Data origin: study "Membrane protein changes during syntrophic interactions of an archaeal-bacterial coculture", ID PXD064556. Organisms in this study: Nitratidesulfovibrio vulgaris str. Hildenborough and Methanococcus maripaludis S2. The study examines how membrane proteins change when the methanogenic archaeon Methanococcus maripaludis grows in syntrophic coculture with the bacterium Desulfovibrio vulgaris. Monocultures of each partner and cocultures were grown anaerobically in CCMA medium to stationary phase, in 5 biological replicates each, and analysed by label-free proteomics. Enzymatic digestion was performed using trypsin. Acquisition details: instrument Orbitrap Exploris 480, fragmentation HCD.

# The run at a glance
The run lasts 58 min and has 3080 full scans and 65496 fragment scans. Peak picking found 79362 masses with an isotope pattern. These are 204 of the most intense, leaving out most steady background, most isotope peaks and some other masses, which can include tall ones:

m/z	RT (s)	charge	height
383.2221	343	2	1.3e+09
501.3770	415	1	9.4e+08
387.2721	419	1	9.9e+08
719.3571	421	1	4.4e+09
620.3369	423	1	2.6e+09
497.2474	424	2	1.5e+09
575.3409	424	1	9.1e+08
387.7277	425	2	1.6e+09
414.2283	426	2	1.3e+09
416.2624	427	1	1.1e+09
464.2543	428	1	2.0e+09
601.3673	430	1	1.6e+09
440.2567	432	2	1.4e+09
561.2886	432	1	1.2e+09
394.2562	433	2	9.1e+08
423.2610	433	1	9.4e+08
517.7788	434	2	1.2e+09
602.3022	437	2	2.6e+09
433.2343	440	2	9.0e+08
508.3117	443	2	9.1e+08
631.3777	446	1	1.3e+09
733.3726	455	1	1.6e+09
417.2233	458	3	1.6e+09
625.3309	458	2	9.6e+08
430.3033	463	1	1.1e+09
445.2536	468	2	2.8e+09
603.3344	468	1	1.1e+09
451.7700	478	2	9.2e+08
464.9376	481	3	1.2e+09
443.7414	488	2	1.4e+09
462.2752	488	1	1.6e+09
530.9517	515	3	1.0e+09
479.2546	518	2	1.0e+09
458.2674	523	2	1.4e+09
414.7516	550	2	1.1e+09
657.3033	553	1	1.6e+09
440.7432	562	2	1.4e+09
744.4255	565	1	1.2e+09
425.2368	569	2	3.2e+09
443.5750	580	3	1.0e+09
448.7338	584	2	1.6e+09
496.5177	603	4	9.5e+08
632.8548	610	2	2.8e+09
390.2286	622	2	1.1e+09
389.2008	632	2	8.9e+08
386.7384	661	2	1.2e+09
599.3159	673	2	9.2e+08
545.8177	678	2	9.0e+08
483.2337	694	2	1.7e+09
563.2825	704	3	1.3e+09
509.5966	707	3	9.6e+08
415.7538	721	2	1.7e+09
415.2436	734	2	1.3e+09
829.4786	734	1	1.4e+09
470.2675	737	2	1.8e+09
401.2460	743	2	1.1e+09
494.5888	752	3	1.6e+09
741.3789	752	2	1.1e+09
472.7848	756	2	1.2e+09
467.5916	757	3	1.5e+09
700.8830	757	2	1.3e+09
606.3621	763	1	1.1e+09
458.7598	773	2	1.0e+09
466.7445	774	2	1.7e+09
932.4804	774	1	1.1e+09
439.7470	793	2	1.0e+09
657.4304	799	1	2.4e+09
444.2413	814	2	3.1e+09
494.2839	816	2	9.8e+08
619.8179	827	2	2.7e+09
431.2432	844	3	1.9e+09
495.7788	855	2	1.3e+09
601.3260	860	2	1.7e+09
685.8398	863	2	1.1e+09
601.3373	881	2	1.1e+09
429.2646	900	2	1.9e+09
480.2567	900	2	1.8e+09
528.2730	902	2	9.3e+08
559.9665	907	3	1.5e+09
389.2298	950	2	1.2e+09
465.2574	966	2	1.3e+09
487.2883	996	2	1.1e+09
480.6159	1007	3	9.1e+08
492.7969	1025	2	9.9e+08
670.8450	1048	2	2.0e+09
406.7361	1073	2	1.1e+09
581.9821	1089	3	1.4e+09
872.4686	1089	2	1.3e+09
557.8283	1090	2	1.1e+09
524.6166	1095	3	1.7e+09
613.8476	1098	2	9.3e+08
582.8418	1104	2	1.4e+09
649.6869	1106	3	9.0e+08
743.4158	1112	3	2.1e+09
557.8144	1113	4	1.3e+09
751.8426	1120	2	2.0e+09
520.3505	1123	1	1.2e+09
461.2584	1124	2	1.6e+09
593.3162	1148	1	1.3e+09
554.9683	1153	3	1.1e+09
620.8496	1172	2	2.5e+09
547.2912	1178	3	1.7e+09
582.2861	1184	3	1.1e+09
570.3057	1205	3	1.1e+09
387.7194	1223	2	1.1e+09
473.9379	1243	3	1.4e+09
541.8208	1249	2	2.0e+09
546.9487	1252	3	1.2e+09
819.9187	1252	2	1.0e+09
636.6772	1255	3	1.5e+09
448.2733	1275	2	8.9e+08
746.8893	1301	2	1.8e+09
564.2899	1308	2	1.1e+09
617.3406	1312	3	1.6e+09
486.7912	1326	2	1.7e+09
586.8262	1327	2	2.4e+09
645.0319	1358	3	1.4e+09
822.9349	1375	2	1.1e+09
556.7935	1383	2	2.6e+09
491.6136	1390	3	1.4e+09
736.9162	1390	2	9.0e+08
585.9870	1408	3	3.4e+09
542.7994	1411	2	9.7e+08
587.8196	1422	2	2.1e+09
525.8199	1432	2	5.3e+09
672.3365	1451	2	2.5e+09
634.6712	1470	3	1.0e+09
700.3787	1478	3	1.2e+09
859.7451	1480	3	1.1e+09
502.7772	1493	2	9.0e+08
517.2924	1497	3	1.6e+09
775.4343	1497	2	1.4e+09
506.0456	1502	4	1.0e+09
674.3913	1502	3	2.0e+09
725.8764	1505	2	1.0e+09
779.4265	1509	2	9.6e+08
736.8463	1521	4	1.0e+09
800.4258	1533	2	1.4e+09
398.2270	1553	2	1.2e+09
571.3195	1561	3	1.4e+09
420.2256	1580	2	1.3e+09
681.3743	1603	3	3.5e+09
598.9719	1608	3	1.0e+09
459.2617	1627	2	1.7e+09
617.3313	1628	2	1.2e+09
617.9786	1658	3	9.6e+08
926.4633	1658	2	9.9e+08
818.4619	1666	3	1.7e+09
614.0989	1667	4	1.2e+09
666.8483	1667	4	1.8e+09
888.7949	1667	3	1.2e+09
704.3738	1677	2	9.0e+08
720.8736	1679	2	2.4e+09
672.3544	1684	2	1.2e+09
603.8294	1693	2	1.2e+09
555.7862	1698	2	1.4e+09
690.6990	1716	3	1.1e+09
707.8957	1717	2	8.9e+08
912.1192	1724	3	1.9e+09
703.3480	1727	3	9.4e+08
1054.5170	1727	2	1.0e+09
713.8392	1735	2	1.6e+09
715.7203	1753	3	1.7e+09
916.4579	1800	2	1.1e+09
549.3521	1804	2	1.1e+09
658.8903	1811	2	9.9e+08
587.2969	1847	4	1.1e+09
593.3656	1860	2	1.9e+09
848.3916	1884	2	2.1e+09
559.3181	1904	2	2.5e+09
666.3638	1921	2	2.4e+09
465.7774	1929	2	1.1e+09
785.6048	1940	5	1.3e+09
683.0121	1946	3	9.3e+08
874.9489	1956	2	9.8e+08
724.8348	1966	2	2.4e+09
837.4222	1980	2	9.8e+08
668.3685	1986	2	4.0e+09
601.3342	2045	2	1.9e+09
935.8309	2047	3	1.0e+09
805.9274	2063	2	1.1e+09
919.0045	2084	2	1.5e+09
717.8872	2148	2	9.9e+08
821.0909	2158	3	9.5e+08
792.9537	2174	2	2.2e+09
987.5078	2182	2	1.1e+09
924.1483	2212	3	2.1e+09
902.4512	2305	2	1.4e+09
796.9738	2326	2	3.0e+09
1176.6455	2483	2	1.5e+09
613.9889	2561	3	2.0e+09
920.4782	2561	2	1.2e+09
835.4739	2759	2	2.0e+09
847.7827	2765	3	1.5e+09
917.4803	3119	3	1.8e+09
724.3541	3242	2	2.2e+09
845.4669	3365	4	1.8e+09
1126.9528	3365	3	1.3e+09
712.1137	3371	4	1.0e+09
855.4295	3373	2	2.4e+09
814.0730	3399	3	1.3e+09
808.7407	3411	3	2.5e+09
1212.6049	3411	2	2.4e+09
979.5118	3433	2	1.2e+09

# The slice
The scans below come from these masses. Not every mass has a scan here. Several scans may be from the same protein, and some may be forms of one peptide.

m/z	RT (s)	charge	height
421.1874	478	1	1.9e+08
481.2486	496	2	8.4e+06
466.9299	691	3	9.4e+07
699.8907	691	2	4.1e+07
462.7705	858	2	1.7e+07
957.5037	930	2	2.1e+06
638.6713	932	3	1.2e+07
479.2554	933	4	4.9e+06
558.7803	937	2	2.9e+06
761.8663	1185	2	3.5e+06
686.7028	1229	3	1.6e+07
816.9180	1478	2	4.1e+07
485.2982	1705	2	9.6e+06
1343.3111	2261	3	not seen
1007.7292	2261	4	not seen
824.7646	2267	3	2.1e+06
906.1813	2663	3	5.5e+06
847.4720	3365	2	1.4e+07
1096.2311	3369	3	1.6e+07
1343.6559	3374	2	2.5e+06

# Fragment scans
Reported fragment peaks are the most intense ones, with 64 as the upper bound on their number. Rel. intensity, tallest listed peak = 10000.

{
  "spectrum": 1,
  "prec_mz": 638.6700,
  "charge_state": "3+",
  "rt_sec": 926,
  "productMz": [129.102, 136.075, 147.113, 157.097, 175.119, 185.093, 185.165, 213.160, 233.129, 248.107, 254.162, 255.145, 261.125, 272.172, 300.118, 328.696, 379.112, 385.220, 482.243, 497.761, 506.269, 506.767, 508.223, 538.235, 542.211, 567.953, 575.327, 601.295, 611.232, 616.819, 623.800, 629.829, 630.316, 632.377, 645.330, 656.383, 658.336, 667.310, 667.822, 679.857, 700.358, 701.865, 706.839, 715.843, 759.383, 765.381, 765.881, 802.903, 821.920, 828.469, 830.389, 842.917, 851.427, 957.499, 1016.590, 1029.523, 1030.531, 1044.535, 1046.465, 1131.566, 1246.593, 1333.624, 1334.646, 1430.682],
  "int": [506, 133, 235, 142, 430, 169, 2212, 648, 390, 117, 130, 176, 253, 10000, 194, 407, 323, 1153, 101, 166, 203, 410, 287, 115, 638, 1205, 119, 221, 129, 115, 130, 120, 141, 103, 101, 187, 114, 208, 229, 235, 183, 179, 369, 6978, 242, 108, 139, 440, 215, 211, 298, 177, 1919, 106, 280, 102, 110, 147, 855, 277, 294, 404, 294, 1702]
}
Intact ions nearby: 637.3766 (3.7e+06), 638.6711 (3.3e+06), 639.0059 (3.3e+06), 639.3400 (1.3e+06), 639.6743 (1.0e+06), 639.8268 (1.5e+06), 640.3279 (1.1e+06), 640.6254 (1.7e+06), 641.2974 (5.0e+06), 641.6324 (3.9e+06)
First choice: LVPSDSSEKVTDIRDPR (90%)
Source protein: SSD domain-containing protein (MMP1022, Q6LYG9)
Fragment annotation: 157.097 = internal PS-28; 175.119 = y1; 185.093 = internal PS; 185.165 = a2; 213.160 = b2; 254.162 = y2-18; 255.145 = y2-17; 272.172 = y2; 300.118 = internal PSD; 328.696 = y5^2; 385.220 = internal DIR; 567.953 = y15^3; 656.383 = y5; 701.865 = y12^2; 759.383 = y13^2; 802.903 = y14^2; 821.920 = b15^2; 842.917 = y15-17^2; 851.427 = y15^2; 957.499 = p^2

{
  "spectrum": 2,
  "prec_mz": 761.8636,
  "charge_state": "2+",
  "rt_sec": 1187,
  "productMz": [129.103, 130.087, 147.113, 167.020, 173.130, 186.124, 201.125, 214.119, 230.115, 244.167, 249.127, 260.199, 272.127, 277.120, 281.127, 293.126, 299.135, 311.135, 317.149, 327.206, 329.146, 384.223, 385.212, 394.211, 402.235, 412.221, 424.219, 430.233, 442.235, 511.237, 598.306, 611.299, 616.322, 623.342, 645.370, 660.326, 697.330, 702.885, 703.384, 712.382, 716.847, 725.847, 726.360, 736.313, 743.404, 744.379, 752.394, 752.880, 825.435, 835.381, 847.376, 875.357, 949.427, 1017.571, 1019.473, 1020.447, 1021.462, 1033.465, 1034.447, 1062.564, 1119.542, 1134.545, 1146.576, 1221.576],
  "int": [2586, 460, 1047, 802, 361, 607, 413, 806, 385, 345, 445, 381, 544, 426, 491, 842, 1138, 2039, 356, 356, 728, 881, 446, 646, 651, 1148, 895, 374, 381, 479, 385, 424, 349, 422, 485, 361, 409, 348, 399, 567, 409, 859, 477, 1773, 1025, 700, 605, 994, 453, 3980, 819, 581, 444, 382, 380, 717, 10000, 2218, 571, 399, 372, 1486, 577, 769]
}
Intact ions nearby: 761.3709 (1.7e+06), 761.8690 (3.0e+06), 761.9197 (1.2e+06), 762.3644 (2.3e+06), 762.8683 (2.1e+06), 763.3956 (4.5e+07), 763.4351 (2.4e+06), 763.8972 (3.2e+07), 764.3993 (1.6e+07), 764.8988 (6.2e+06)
First choice: unknown

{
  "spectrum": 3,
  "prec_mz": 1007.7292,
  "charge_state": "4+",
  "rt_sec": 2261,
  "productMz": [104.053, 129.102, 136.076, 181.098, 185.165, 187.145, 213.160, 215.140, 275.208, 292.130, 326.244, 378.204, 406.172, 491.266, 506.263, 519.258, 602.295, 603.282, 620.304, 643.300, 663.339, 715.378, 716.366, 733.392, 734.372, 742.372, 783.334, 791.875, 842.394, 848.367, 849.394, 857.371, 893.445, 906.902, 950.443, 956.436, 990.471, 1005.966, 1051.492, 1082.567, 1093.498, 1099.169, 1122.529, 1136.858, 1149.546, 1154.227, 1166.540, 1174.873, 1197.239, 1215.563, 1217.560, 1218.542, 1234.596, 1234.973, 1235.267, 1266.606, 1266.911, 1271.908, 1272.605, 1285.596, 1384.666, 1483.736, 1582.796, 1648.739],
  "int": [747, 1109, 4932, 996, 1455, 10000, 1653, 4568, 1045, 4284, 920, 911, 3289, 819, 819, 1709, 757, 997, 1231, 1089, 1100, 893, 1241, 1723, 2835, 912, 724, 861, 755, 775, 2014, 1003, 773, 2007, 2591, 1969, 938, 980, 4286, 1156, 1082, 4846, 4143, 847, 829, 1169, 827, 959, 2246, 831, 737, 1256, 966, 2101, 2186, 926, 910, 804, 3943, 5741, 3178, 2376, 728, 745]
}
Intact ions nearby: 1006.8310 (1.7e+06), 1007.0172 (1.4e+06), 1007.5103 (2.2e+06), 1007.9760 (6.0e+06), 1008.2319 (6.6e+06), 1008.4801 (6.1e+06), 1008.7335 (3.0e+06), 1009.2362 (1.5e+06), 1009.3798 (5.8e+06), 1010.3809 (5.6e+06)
First choice: TIYQNLPESSRDGIFNNDYSMVVVYATTDAGTDDKK (90%)
Source protein: SSD domain-containing protein (MMP1022, Q6LYG9)
Fragment annotation: 104.053 = immonium M; 129.102 = y1-18; 136.076 = immonium Y; 187.145 = a2; 215.140 = b2; 275.208 = y2; 292.130 = internal YQ; 378.204 = b3; 406.172 = internal YQN; 506.263 = b4; 519.258 = internal IYQN; 602.295 = b5-18; 603.282 = b5-17; 620.304 = b5; 643.300 = y12^2; 663.339 = y6; 715.378 = b6-18; 716.366 = b6-17; 733.392 = b6; 734.372 = y7; 742.372 = y14^2; 849.394 = y8; 950.443 = y9; 1051.492 = y10; 1099.169 = y30^3; 1122.529 = y11; 1136.858 = y31^3; 1174.873 = y32^3; 1217.560 = y33^3; 1218.542 = y22-18^2; 1271.908 = y34^3; 1272.605 = b11-17; 1285.596 = y12; 1384.666 = y13; 1483.736 = y14; 1582.796 = y15

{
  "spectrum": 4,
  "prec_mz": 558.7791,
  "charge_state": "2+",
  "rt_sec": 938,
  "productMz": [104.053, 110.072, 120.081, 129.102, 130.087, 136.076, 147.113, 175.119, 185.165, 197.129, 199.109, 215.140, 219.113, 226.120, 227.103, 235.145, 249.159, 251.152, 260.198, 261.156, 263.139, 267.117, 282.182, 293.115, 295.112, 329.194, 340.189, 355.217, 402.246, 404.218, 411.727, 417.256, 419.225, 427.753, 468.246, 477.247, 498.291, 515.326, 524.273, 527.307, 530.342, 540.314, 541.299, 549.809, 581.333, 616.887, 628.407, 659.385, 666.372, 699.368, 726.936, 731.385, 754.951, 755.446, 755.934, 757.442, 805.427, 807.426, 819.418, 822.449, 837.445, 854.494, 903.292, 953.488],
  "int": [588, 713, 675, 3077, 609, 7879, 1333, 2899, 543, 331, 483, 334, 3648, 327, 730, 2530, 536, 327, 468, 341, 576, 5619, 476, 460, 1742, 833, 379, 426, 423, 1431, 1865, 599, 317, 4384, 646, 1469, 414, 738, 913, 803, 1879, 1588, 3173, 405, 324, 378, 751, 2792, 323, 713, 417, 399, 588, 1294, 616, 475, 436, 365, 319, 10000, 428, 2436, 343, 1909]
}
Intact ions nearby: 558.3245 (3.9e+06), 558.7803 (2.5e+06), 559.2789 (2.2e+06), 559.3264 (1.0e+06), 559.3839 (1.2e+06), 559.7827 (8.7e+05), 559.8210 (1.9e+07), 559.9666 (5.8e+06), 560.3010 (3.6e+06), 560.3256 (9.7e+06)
First choice: YMYELNKR (99%)
Source protein: Conserved hypothetical archaeal protein (MMP1263, Q6LXT4)
Fragment annotation: 104.053 = immonium M; 136.076 = immonium Y; 175.119 = y1; 267.117 = a2; 293.115 = internal YE; 295.112 = b2; 411.727 = y6^2; 417.256 = y3; 468.246 = y7-18^2; 477.247 = y7^2; 530.342 = y4; 659.385 = y5; 805.427 = y6-17; 822.449 = y6; 953.488 = y7

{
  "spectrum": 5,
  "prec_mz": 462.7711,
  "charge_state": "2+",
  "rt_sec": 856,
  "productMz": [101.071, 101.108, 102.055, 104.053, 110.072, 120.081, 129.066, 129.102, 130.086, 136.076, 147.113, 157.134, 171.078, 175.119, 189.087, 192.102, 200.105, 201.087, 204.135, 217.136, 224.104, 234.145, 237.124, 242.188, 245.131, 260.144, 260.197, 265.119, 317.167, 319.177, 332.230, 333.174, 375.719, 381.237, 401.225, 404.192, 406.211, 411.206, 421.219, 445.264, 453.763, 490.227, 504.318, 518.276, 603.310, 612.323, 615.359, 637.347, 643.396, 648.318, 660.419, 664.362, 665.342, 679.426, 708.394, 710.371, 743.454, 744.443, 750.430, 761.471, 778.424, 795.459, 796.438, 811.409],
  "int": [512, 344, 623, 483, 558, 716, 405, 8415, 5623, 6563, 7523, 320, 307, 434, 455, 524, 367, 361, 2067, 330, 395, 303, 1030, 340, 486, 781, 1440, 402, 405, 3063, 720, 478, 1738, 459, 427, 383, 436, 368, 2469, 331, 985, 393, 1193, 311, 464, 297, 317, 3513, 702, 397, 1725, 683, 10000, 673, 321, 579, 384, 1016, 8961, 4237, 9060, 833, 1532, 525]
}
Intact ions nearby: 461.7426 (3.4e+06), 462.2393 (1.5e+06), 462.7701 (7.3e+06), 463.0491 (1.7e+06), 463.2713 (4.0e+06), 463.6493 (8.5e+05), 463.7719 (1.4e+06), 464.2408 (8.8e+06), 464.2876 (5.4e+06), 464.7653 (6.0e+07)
First choice: YTRPFLK (99%)
Source protein: SSD domain-containing protein (MMP1022, Q6LYG9)
Fragment annotation: 101.108 = immonium K; 120.081 = immonium F; 129.102 = y1-18; 130.086 = y1-17; 136.076 = immonium Y; 147.113 = y1; 237.124 = a2; 242.188 = y2-18; 245.131 = internal PF; 260.197 = y2; 265.119 = b2; 333.174 = b5^2; 381.237 = y6^2; 404.192 = b3-17; 421.219 = b3; 453.763 = p-18^2; 504.318 = y4; 518.276 = b4; 637.347 = a5; 643.396 = y5-17; 648.318 = b5-17; 660.419 = y5; 665.342 = b5; 743.454 = y6-18; 744.443 = y6-17; 750.430 = a6; 761.471 = y6; 778.424 = b6

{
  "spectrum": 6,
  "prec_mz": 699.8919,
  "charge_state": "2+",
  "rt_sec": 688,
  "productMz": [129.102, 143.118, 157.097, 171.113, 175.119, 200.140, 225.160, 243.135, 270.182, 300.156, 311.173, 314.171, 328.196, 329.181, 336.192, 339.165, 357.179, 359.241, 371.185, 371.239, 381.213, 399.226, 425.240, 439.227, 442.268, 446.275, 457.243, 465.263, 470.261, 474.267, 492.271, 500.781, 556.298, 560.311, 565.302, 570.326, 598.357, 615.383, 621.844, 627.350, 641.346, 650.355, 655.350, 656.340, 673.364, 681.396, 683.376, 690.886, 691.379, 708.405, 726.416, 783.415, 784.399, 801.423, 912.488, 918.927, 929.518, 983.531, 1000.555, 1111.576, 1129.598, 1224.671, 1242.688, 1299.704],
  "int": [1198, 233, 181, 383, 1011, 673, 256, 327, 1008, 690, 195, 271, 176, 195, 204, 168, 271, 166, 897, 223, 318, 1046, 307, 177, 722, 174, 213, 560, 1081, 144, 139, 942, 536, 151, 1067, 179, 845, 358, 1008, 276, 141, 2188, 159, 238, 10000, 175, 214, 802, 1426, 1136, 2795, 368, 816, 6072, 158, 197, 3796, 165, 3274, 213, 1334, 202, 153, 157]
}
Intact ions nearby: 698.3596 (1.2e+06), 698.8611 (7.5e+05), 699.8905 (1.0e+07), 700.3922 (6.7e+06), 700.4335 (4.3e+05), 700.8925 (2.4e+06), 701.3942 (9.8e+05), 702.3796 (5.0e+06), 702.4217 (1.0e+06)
First choice: VVAATNADLAQAVR (60%); or RIREGLEAEGLR (10%); or something unlisted (30%)
Source protein: Sigma-54 dependent transcriptional regulator (DVUA0100, Q72WI9, Nitratidesulfovibrio vulgaris), if the peptide is right
Fragment annotation, taking the likeliest candidate: 175.119 = y1; 270.182 = b3; 300.156 = internal ADL; 328.196 = y3-17; 442.268 = b5; 565.302 = y11^2; 627.350 = b7; 641.346 = y13-18^2; 650.355 = y13^2; 690.886 = p-18^2; 691.379 = p-17^2; 1129.598 = y11; 1224.671 = b13; 1299.704 = y13

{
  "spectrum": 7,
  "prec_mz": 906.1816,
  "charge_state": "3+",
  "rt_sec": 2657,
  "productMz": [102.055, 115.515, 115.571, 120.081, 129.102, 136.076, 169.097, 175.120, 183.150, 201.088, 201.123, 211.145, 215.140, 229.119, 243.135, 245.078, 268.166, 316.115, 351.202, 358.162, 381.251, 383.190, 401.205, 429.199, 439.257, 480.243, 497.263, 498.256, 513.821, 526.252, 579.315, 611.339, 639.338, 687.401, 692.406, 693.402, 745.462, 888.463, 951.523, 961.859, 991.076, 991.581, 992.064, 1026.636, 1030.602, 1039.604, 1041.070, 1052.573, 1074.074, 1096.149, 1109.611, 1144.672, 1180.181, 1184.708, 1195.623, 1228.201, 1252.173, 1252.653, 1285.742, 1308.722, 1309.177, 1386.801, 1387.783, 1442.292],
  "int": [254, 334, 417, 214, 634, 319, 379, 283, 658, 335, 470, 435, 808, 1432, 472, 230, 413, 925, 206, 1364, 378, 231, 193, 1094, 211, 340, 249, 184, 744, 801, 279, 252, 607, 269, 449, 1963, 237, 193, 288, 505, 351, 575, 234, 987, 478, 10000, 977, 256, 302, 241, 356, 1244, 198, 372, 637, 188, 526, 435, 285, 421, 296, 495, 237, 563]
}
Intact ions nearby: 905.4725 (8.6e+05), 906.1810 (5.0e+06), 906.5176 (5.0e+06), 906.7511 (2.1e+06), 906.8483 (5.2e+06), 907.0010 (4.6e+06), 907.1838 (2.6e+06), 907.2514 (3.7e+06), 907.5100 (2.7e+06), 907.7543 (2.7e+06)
First choice: LDEAPIPPGVEVITTGTPALSELLKR (60%); or LDEAPIPPGVEVITTGTPALSELIKR (30%)
Source protein: SSD domain-containing protein (MMP1022, Q6LYG9)
Fragment annotation, taking the likeliest candidate: 102.055 = immonium E; 169.097 = internal AP; 175.120 = y1; 183.150 = internal PI-28; 201.088 = internal EA; 201.123 = a2; 211.145 = internal PI; 215.140 = internal IT; 229.119 = b2; 243.135 = internal EL; 245.078 = internal DE; 316.115 = internal DEA; 351.202 = internal PPGV; 358.162 = b3; 401.205 = a4; 429.199 = b4; 480.243 = internal PPGVE; 498.256 = a5; 513.821 = y9^2; 526.252 = b5; 579.315 = internal PPGVEV; 611.339 = a6; 639.338 = b6; 745.462 = y6; 991.076 = y19^2; 991.581 = y19^2 13C; 1026.636 = y9; 1030.602 = y20-18^2; 1039.604 = y20^2; 1096.149 = y21^2; 1144.672 = y22^2; 1180.181 = y23^2; 1184.708 = y11; 1285.742 = y12; 1386.801 = y13

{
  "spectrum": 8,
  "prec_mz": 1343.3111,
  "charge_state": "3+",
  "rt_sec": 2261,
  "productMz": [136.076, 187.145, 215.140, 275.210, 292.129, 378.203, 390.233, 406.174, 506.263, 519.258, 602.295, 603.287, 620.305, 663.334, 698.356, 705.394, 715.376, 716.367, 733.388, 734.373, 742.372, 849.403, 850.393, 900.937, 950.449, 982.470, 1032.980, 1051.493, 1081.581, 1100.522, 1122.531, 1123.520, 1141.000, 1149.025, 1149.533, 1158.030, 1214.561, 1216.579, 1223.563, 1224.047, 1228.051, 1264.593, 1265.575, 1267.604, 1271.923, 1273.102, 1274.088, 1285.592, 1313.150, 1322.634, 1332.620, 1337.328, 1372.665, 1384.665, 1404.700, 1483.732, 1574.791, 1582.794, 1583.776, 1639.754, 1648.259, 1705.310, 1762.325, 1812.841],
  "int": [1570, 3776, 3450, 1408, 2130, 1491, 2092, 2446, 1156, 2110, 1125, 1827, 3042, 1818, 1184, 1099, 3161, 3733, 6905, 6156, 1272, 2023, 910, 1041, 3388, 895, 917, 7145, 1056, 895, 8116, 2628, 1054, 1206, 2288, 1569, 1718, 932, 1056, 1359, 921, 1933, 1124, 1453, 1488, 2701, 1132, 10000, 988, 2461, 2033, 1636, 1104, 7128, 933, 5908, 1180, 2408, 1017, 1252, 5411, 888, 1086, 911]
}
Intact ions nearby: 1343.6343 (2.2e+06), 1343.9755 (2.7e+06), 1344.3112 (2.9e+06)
Same neutral mass as scan 3, at another charge and at about the same time. The peaks in common include that scan's y10, y11, y12, y13, y14, y14^2, y15 and y34^3.
First choice: TIYQNLPESSRDGIFNNDYSMVVVYATTDAGTDDKK (99%)
Source protein: SSD domain-containing protein (MMP1022, Q6LYG9)
Fragment annotation: 136.076 = immonium Y; 187.145 = a2; 215.140 = b2; 275.210 = y2; 292.129 = internal YQ; 378.203 = b3; 390.233 = y3; 406.174 = internal YQN; 506.263 = b4; 519.258 = internal IYQN; 602.295 = b5-18; 603.287 = b5-17; 620.305 = b5; 663.334 = y6; 705.394 = a6; 715.376 = b6-18; 716.367 = b6-17; 733.388 = b6; 734.373 = y7; 742.372 = y14^2; 849.403 = y8; 900.937 = y17^2; 950.449 = y9; 982.470 = y18^2; 1032.980 = b18^2; 1051.493 = y10; 1122.531 = y11; 1149.025 = b20-18^2; 1149.533 = b20-17^2; 1158.030 = b20^2; 1214.561 = b21-18^2; 1223.563 = b21^2; 1264.593 = b22-17^2; 1267.604 = y12-18; 1271.923 = y34^3; 1273.102 = b22^2; 1285.592 = y12; 1322.634 = b23^2; 1384.665 = y13; 1404.700 = b12; 1483.732 = y14; 1574.791 = b14; 1582.794 = y15; 1639.754 = y30-17^2; 1648.259 = y30^2; 1762.325 = b32^2

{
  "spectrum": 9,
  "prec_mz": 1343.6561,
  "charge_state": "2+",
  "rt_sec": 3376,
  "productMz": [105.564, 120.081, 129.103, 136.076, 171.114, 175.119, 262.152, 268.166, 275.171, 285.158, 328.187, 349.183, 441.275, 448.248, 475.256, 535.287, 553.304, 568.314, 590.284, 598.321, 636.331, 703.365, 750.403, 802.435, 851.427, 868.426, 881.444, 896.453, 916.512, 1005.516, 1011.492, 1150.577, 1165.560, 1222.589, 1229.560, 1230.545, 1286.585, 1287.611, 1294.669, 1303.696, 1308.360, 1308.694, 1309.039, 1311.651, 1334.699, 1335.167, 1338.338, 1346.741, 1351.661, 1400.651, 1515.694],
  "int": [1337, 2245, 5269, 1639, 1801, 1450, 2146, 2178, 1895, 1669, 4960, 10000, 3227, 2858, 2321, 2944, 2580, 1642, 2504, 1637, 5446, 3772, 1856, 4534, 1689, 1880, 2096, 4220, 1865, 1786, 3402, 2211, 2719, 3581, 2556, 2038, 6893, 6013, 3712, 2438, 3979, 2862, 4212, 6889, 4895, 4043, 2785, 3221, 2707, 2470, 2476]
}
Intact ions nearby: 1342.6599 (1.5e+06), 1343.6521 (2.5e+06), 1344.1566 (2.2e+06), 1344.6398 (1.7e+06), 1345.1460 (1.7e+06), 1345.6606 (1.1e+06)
First choice: VLDLVDFLEQDIGSMDM[Oxidation]ITSVSSR (98%)
Source protein: SSD domain-containing protein (MMP1022, Q6LYG9)
Fragment annotation: 120.081 = immonium F; 175.119 = y1; 262.152 = y2; 328.187 = b3; 349.183 = y3; 441.275 = b4; 448.248 = y4; 475.256 = internal LVDF; 535.287 = y5; 636.331 = y6; 802.435 = b7; 896.453 = y8; 1011.492 = y9; 1165.560 = y11-64; 1229.560 = y11; 1286.585 = y12; 1311.651 = p-64^2

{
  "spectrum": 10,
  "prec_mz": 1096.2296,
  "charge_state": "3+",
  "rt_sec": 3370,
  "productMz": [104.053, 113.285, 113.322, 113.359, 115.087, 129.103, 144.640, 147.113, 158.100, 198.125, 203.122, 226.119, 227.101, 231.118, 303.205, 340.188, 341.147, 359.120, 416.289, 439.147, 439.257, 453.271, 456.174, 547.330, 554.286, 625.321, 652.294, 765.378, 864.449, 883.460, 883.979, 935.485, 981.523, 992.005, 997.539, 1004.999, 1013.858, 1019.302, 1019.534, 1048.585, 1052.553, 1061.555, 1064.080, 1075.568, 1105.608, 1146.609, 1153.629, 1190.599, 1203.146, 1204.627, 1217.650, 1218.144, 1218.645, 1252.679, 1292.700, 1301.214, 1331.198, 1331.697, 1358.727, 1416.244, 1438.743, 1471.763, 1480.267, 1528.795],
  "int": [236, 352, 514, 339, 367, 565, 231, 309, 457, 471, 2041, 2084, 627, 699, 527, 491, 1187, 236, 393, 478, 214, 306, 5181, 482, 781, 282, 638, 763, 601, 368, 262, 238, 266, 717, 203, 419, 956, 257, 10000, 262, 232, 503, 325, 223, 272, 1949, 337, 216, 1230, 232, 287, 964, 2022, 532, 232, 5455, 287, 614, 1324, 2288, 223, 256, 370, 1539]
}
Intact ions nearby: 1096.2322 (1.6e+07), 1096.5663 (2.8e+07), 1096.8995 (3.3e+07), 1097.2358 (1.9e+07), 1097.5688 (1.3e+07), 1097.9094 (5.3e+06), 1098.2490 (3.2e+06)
First choice: MVPQDDPVIVALNEIRDEFGGTETIMLGVK (99%)
Source protein: SSD domain-containing protein (MMP1022, Q6LYG9)
Fragment annotation: 104.053 = immonium M; 129.103 = y1-18; 147.113 = y1; 203.122 = a2; 231.118 = b2; 303.205 = y3; 341.147 = internal PQD; 359.120 = internal QDD; 416.289 = y4; 456.174 = internal PQDD; 547.330 = y5; 652.294 = internal PQDDPV; 883.460 = y16^2; 1004.999 = y18^2; 1019.534 = y28^3; 1048.585 = y10; 1052.553 = y19-18^2; 1061.555 = y19^2; 1105.608 = y11; 1146.609 = y21^2; 1190.599 = b22-17^2; 1203.146 = y22^2; 1252.679 = y12; 1292.700 = y24-17^2; 1301.214 = y24^2; 1358.727 = y25^2; 1416.244 = y26^2; 1471.763 = y27-17^2; 1480.267 = y27^2; 1528.795 = y28^2

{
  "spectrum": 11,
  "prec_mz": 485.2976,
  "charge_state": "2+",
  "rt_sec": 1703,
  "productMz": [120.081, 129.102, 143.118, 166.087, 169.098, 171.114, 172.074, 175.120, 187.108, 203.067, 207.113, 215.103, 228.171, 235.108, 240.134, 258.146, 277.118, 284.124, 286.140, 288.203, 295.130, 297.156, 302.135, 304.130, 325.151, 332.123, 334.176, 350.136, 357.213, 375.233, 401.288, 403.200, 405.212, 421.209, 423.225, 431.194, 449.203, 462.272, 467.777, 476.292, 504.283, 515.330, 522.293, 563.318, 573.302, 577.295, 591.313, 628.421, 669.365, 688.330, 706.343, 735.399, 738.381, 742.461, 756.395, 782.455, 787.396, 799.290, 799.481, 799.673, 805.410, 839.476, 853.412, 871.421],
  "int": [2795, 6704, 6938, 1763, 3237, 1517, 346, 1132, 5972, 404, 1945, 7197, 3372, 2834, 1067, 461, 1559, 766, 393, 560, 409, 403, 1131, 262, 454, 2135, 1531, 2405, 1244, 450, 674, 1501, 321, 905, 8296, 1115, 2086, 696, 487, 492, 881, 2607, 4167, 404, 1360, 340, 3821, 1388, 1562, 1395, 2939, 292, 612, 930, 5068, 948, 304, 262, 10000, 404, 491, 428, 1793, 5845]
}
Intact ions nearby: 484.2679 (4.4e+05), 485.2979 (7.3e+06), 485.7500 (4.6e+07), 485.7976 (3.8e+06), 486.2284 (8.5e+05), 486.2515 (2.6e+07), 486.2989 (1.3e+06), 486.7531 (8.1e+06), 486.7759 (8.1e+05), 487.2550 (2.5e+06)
First choice: no peptide assigned
Several fragments fit a peptide of similar m/z: VDSFVKEF (2+, m/z 485.75): 166.087 = y1; 215.103 = b2; 295.130 = y2; 302.135 = b3; 423.225 = y3; 449.203 = b4; 522.293 = y4; 669.365 = y5; 756.395 = y6; 805.410 = b7; 871.421 = y7

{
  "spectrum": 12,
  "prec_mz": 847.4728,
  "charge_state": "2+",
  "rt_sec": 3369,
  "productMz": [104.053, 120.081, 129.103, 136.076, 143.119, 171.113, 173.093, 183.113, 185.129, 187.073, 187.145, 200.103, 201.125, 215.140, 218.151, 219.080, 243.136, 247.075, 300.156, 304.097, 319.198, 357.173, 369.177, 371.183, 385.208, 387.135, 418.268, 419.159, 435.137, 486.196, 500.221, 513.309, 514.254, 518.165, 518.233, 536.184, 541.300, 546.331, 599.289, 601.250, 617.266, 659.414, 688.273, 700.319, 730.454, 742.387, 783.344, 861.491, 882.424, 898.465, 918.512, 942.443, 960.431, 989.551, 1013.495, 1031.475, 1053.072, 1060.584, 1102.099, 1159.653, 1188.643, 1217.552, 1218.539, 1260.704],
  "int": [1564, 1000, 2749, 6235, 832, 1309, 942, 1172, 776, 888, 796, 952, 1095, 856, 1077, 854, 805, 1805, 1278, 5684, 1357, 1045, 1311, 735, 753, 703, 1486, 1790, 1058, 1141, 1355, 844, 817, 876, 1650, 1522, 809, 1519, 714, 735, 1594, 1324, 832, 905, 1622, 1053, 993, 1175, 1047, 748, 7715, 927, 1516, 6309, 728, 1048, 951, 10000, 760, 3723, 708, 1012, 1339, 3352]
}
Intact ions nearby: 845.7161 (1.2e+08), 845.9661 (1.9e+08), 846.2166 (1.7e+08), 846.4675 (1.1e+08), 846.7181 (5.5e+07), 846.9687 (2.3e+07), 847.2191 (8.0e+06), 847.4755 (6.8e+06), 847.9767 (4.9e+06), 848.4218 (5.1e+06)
First choice: unknown
Several fragments fit a peptide of similar m/z: DMGMTVAAGMAIQVTAK (2+, m/z 847.92): 218.151 = y2; 247.075 = b2; 304.097 = b3; 319.198 = y3; 418.268 = y4; 435.137 = b4; 536.184 = b5; 861.491 = y8; 918.512 = y9; 989.551 = y10; 1060.584 = y11; 1159.653 = y12; 1260.704 = y13

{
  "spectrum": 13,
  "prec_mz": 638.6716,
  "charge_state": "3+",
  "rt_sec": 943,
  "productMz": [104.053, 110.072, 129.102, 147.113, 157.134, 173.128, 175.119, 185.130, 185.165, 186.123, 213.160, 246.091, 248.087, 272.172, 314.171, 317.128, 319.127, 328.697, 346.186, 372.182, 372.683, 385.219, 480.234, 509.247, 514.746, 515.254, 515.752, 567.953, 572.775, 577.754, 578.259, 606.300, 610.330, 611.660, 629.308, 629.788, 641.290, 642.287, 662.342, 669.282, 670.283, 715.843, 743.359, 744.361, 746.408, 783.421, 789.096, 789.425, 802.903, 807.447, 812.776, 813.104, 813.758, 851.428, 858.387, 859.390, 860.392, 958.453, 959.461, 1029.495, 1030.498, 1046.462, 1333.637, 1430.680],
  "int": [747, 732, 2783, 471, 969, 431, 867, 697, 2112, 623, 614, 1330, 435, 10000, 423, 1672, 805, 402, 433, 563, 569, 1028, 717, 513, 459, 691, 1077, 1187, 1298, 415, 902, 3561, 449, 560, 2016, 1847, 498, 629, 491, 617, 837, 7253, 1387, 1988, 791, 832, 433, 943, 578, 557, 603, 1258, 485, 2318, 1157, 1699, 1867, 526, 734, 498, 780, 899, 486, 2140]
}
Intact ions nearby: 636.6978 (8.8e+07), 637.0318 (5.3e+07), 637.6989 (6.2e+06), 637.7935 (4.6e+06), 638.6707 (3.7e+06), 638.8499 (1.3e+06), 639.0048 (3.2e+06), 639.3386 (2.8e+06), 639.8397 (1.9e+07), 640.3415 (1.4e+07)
Same precursor as scan 1 and at about the same time. The peaks in common include that scan's b2, y1, y2, y5^2, y14^2, y15^2 and y15^3.
First choice: LVPSDSSEKVTDIRDPR (90%)
Source protein: SSD domain-containing protein (MMP1022, Q6LYG9)
Fragment annotation: 175.119 = y1; 185.165 = a2; 213.160 = b2; 272.172 = y2; 328.697 = y5^2; 385.219 = internal DIR; 567.953 = y15^3; 802.903 = y14^2; 851.428 = y15^2

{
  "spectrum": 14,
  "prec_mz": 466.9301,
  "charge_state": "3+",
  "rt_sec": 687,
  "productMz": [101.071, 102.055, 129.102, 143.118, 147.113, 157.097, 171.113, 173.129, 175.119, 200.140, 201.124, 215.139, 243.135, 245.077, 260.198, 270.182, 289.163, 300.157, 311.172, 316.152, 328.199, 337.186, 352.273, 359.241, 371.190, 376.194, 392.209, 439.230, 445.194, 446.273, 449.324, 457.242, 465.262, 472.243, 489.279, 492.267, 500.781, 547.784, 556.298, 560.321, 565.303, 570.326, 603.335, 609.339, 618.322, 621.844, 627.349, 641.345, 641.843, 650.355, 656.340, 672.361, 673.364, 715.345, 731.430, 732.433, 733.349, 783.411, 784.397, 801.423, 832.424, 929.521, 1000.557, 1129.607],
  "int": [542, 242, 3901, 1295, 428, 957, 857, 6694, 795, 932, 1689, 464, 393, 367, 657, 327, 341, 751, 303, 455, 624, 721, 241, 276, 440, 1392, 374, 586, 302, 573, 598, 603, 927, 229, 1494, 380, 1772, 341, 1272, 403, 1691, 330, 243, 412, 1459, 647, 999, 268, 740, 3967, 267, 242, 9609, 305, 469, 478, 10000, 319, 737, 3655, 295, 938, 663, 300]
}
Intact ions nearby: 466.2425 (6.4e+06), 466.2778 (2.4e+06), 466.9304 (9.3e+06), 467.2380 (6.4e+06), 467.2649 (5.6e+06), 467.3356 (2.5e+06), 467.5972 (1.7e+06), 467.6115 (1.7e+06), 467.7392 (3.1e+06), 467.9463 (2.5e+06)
First choice: VVAATNADLAQAVR (50%); or something unlisted (50%)
Source protein: Sigma-54 dependent transcriptional regulator (DVUA0100, Q72WI9, Nitratidesulfovibrio vulgaris), if the peptide is right
Fragment annotation: 101.071 = immonium Q; 175.119 = y1; 270.182 = b3; 328.199 = y3-17; 565.303 = y11^2; 609.339 = b7-18; 627.349 = b7; 641.345 = y13-18^2; 641.843 = y13-17^2; 650.355 = y13^2; 1129.607 = y11

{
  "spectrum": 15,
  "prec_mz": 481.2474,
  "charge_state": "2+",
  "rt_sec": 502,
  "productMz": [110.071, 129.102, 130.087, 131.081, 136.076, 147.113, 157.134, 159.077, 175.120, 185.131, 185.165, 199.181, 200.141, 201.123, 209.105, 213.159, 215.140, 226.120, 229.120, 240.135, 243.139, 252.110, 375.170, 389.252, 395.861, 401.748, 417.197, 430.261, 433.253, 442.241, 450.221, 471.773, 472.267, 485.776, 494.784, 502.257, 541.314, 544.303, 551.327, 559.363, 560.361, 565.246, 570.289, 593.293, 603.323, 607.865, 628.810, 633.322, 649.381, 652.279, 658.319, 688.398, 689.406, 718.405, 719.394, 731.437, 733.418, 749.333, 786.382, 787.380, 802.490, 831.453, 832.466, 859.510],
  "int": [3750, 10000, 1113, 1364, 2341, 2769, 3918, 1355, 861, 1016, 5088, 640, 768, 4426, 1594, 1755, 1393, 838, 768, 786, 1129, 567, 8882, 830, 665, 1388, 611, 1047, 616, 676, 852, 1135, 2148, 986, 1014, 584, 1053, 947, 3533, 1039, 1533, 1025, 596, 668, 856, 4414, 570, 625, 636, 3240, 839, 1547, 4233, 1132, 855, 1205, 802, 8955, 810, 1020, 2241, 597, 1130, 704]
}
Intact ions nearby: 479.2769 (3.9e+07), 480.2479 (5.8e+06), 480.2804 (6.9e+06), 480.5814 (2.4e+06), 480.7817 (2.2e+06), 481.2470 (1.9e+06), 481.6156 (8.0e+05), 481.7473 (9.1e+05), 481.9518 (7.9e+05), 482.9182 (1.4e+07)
First choice: LVPSDSSEK (90%)
Source protein: SSD domain-containing protein (MMP1022, Q6LYG9)
Fragment annotation: 129.102 = y1-18; 130.087 = y1-17; 147.113 = y1; 185.165 = a2; 213.159 = b2; 375.170 = y7^2; 450.221 = y4; 565.246 = y5; 652.279 = y6; 749.333 = y7

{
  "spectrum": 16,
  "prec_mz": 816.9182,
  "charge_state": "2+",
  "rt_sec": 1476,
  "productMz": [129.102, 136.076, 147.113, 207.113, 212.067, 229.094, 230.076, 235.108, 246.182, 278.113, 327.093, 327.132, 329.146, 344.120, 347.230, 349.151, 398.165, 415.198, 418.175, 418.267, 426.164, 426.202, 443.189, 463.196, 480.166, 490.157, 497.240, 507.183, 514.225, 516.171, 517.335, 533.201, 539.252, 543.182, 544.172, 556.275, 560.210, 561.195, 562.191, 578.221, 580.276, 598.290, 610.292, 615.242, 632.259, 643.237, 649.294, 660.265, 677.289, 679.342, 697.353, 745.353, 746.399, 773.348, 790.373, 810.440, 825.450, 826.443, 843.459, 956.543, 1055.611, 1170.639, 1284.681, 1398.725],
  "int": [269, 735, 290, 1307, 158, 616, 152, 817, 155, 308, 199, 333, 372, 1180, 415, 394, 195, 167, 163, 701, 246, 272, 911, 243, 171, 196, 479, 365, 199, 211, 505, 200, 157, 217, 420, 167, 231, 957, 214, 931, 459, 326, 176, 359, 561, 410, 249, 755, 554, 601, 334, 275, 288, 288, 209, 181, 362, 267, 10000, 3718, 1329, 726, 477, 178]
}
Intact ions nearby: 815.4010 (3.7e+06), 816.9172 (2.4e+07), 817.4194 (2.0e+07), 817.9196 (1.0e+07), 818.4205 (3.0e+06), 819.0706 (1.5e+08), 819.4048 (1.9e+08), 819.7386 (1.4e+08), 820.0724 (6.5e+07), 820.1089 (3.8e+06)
First choice: AYNNDVIPNDVATVK (99%)
Source protein: SSD domain-containing protein (MMP1022, Q6LYG9)
Fragment annotation: 129.102 = y1-18; 136.076 = immonium Y; 147.113 = y1; 207.113 = a2; 229.094 = internal NN; 230.076 = internal ND; 235.108 = b2; 246.182 = y2; 278.113 = internal YN; 327.132 = internal PND; 329.146 = internal NDV; 344.120 = internal NND; 347.230 = y3; 349.151 = b3; 418.267 = y4; 426.202 = internal PNDV; 443.189 = internal NNDV; 463.196 = b4; 497.240 = internal PNDVA; 507.183 = internal YNND; 517.335 = y5; 560.210 = b5-18; 561.195 = b5-17; 578.221 = b5; 649.294 = a6; 660.265 = b6-17; 677.289 = b6; 746.399 = y7; 773.348 = b7-17; 790.373 = b7; 825.450 = y8-18; 843.459 = y8; 956.543 = y9; 1055.611 = y10; 1170.639 = y11; 1284.681 = y12; 1398.725 = y13

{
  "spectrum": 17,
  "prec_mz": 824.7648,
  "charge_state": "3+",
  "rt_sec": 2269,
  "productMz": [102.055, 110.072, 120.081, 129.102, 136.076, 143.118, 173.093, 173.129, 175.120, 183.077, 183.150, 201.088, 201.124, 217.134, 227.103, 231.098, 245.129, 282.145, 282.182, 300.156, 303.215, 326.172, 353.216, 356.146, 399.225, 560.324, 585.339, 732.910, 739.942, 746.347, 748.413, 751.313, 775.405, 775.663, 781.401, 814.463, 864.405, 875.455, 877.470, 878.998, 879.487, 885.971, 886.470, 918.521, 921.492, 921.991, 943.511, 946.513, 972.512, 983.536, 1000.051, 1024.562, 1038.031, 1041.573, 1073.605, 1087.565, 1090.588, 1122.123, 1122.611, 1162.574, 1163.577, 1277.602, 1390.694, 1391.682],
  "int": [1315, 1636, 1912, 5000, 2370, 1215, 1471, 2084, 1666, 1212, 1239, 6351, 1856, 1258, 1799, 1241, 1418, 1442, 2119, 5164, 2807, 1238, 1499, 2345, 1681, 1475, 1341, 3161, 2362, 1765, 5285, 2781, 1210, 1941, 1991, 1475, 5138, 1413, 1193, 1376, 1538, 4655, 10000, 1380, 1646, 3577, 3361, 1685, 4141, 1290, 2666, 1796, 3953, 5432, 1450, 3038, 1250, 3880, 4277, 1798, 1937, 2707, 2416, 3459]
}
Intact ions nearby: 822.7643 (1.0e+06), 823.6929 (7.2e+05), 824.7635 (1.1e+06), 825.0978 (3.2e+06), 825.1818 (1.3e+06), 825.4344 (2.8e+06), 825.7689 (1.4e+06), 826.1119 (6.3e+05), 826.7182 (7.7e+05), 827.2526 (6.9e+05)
First choice: not identified

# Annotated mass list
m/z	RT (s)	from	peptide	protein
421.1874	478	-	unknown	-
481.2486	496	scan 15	LVPSDSSEK	SSD domain-containing protein (Q6LYG9)
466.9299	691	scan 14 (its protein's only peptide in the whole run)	VVAATNADLAQAVR (only a guess)	Sigma-54 dependent transcriptional regulator (Q72WI9), if the peptide is right (rests on one peptide)
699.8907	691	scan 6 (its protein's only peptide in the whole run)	VVAATNADLAQAVR (uncertain)	Sigma-54 dependent transcriptional regulator (Q72WI9), if the peptide is right (rests on one peptide)
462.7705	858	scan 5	YTRPFLK	SSD domain-containing protein (Q6LYG9)
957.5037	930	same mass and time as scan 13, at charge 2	LVPSDSSEKVTDIRDPR	SSD domain-containing protein (Q6LYG9)
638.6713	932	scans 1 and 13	LVPSDSSEKVTDIRDPR	SSD domain-containing protein (Q6LYG9)
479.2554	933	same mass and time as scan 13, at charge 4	LVPSDSSEKVTDIRDPR	SSD domain-containing protein (Q6LYG9)
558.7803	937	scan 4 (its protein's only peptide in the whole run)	YMYELNKR	Conserved hypothetical archaeal protein (Q6LXT4) (rests on one peptide)
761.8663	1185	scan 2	unknown	-
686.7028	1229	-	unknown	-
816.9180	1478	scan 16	AYNNDVIPNDVATVK	SSD domain-containing protein (Q6LYG9)
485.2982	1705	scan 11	unknown	-
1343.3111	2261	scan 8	TIYQNLPESSRDGIFNNDYSMVVVYATTDAGTDDKK	SSD domain-containing protein (Q6LYG9)
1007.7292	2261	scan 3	TIYQNLPESSRDGIFNNDYSMVVVYATTDAGTDDKK	SSD domain-containing protein (Q6LYG9)
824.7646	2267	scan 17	unknown	-
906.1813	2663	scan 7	LDEAPIPPGVEVITTGTPALSELLKR (I or L uncertain)	SSD domain-containing protein (Q6LYG9)
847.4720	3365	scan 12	unknown	-
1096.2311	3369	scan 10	MVPQDDPVIVALNEIRDEFGGTETIMLGVK	SSD domain-containing protein (Q6LYG9)
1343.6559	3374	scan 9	VLDLVDFLEQDIGSMDM[Oxidation]ITSVSSR	SSD domain-containing protein (Q6LYG9)

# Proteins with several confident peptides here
- Scans 1, 3, 5, 7, 8, 9, 10, 13, 15 and 16: 8 peptides of SSD domain-containing protein (MMP1022, Q6LYG9). These scans cover residues 48-118, 124-174, 184-209 and 370-376 of its 388 residues.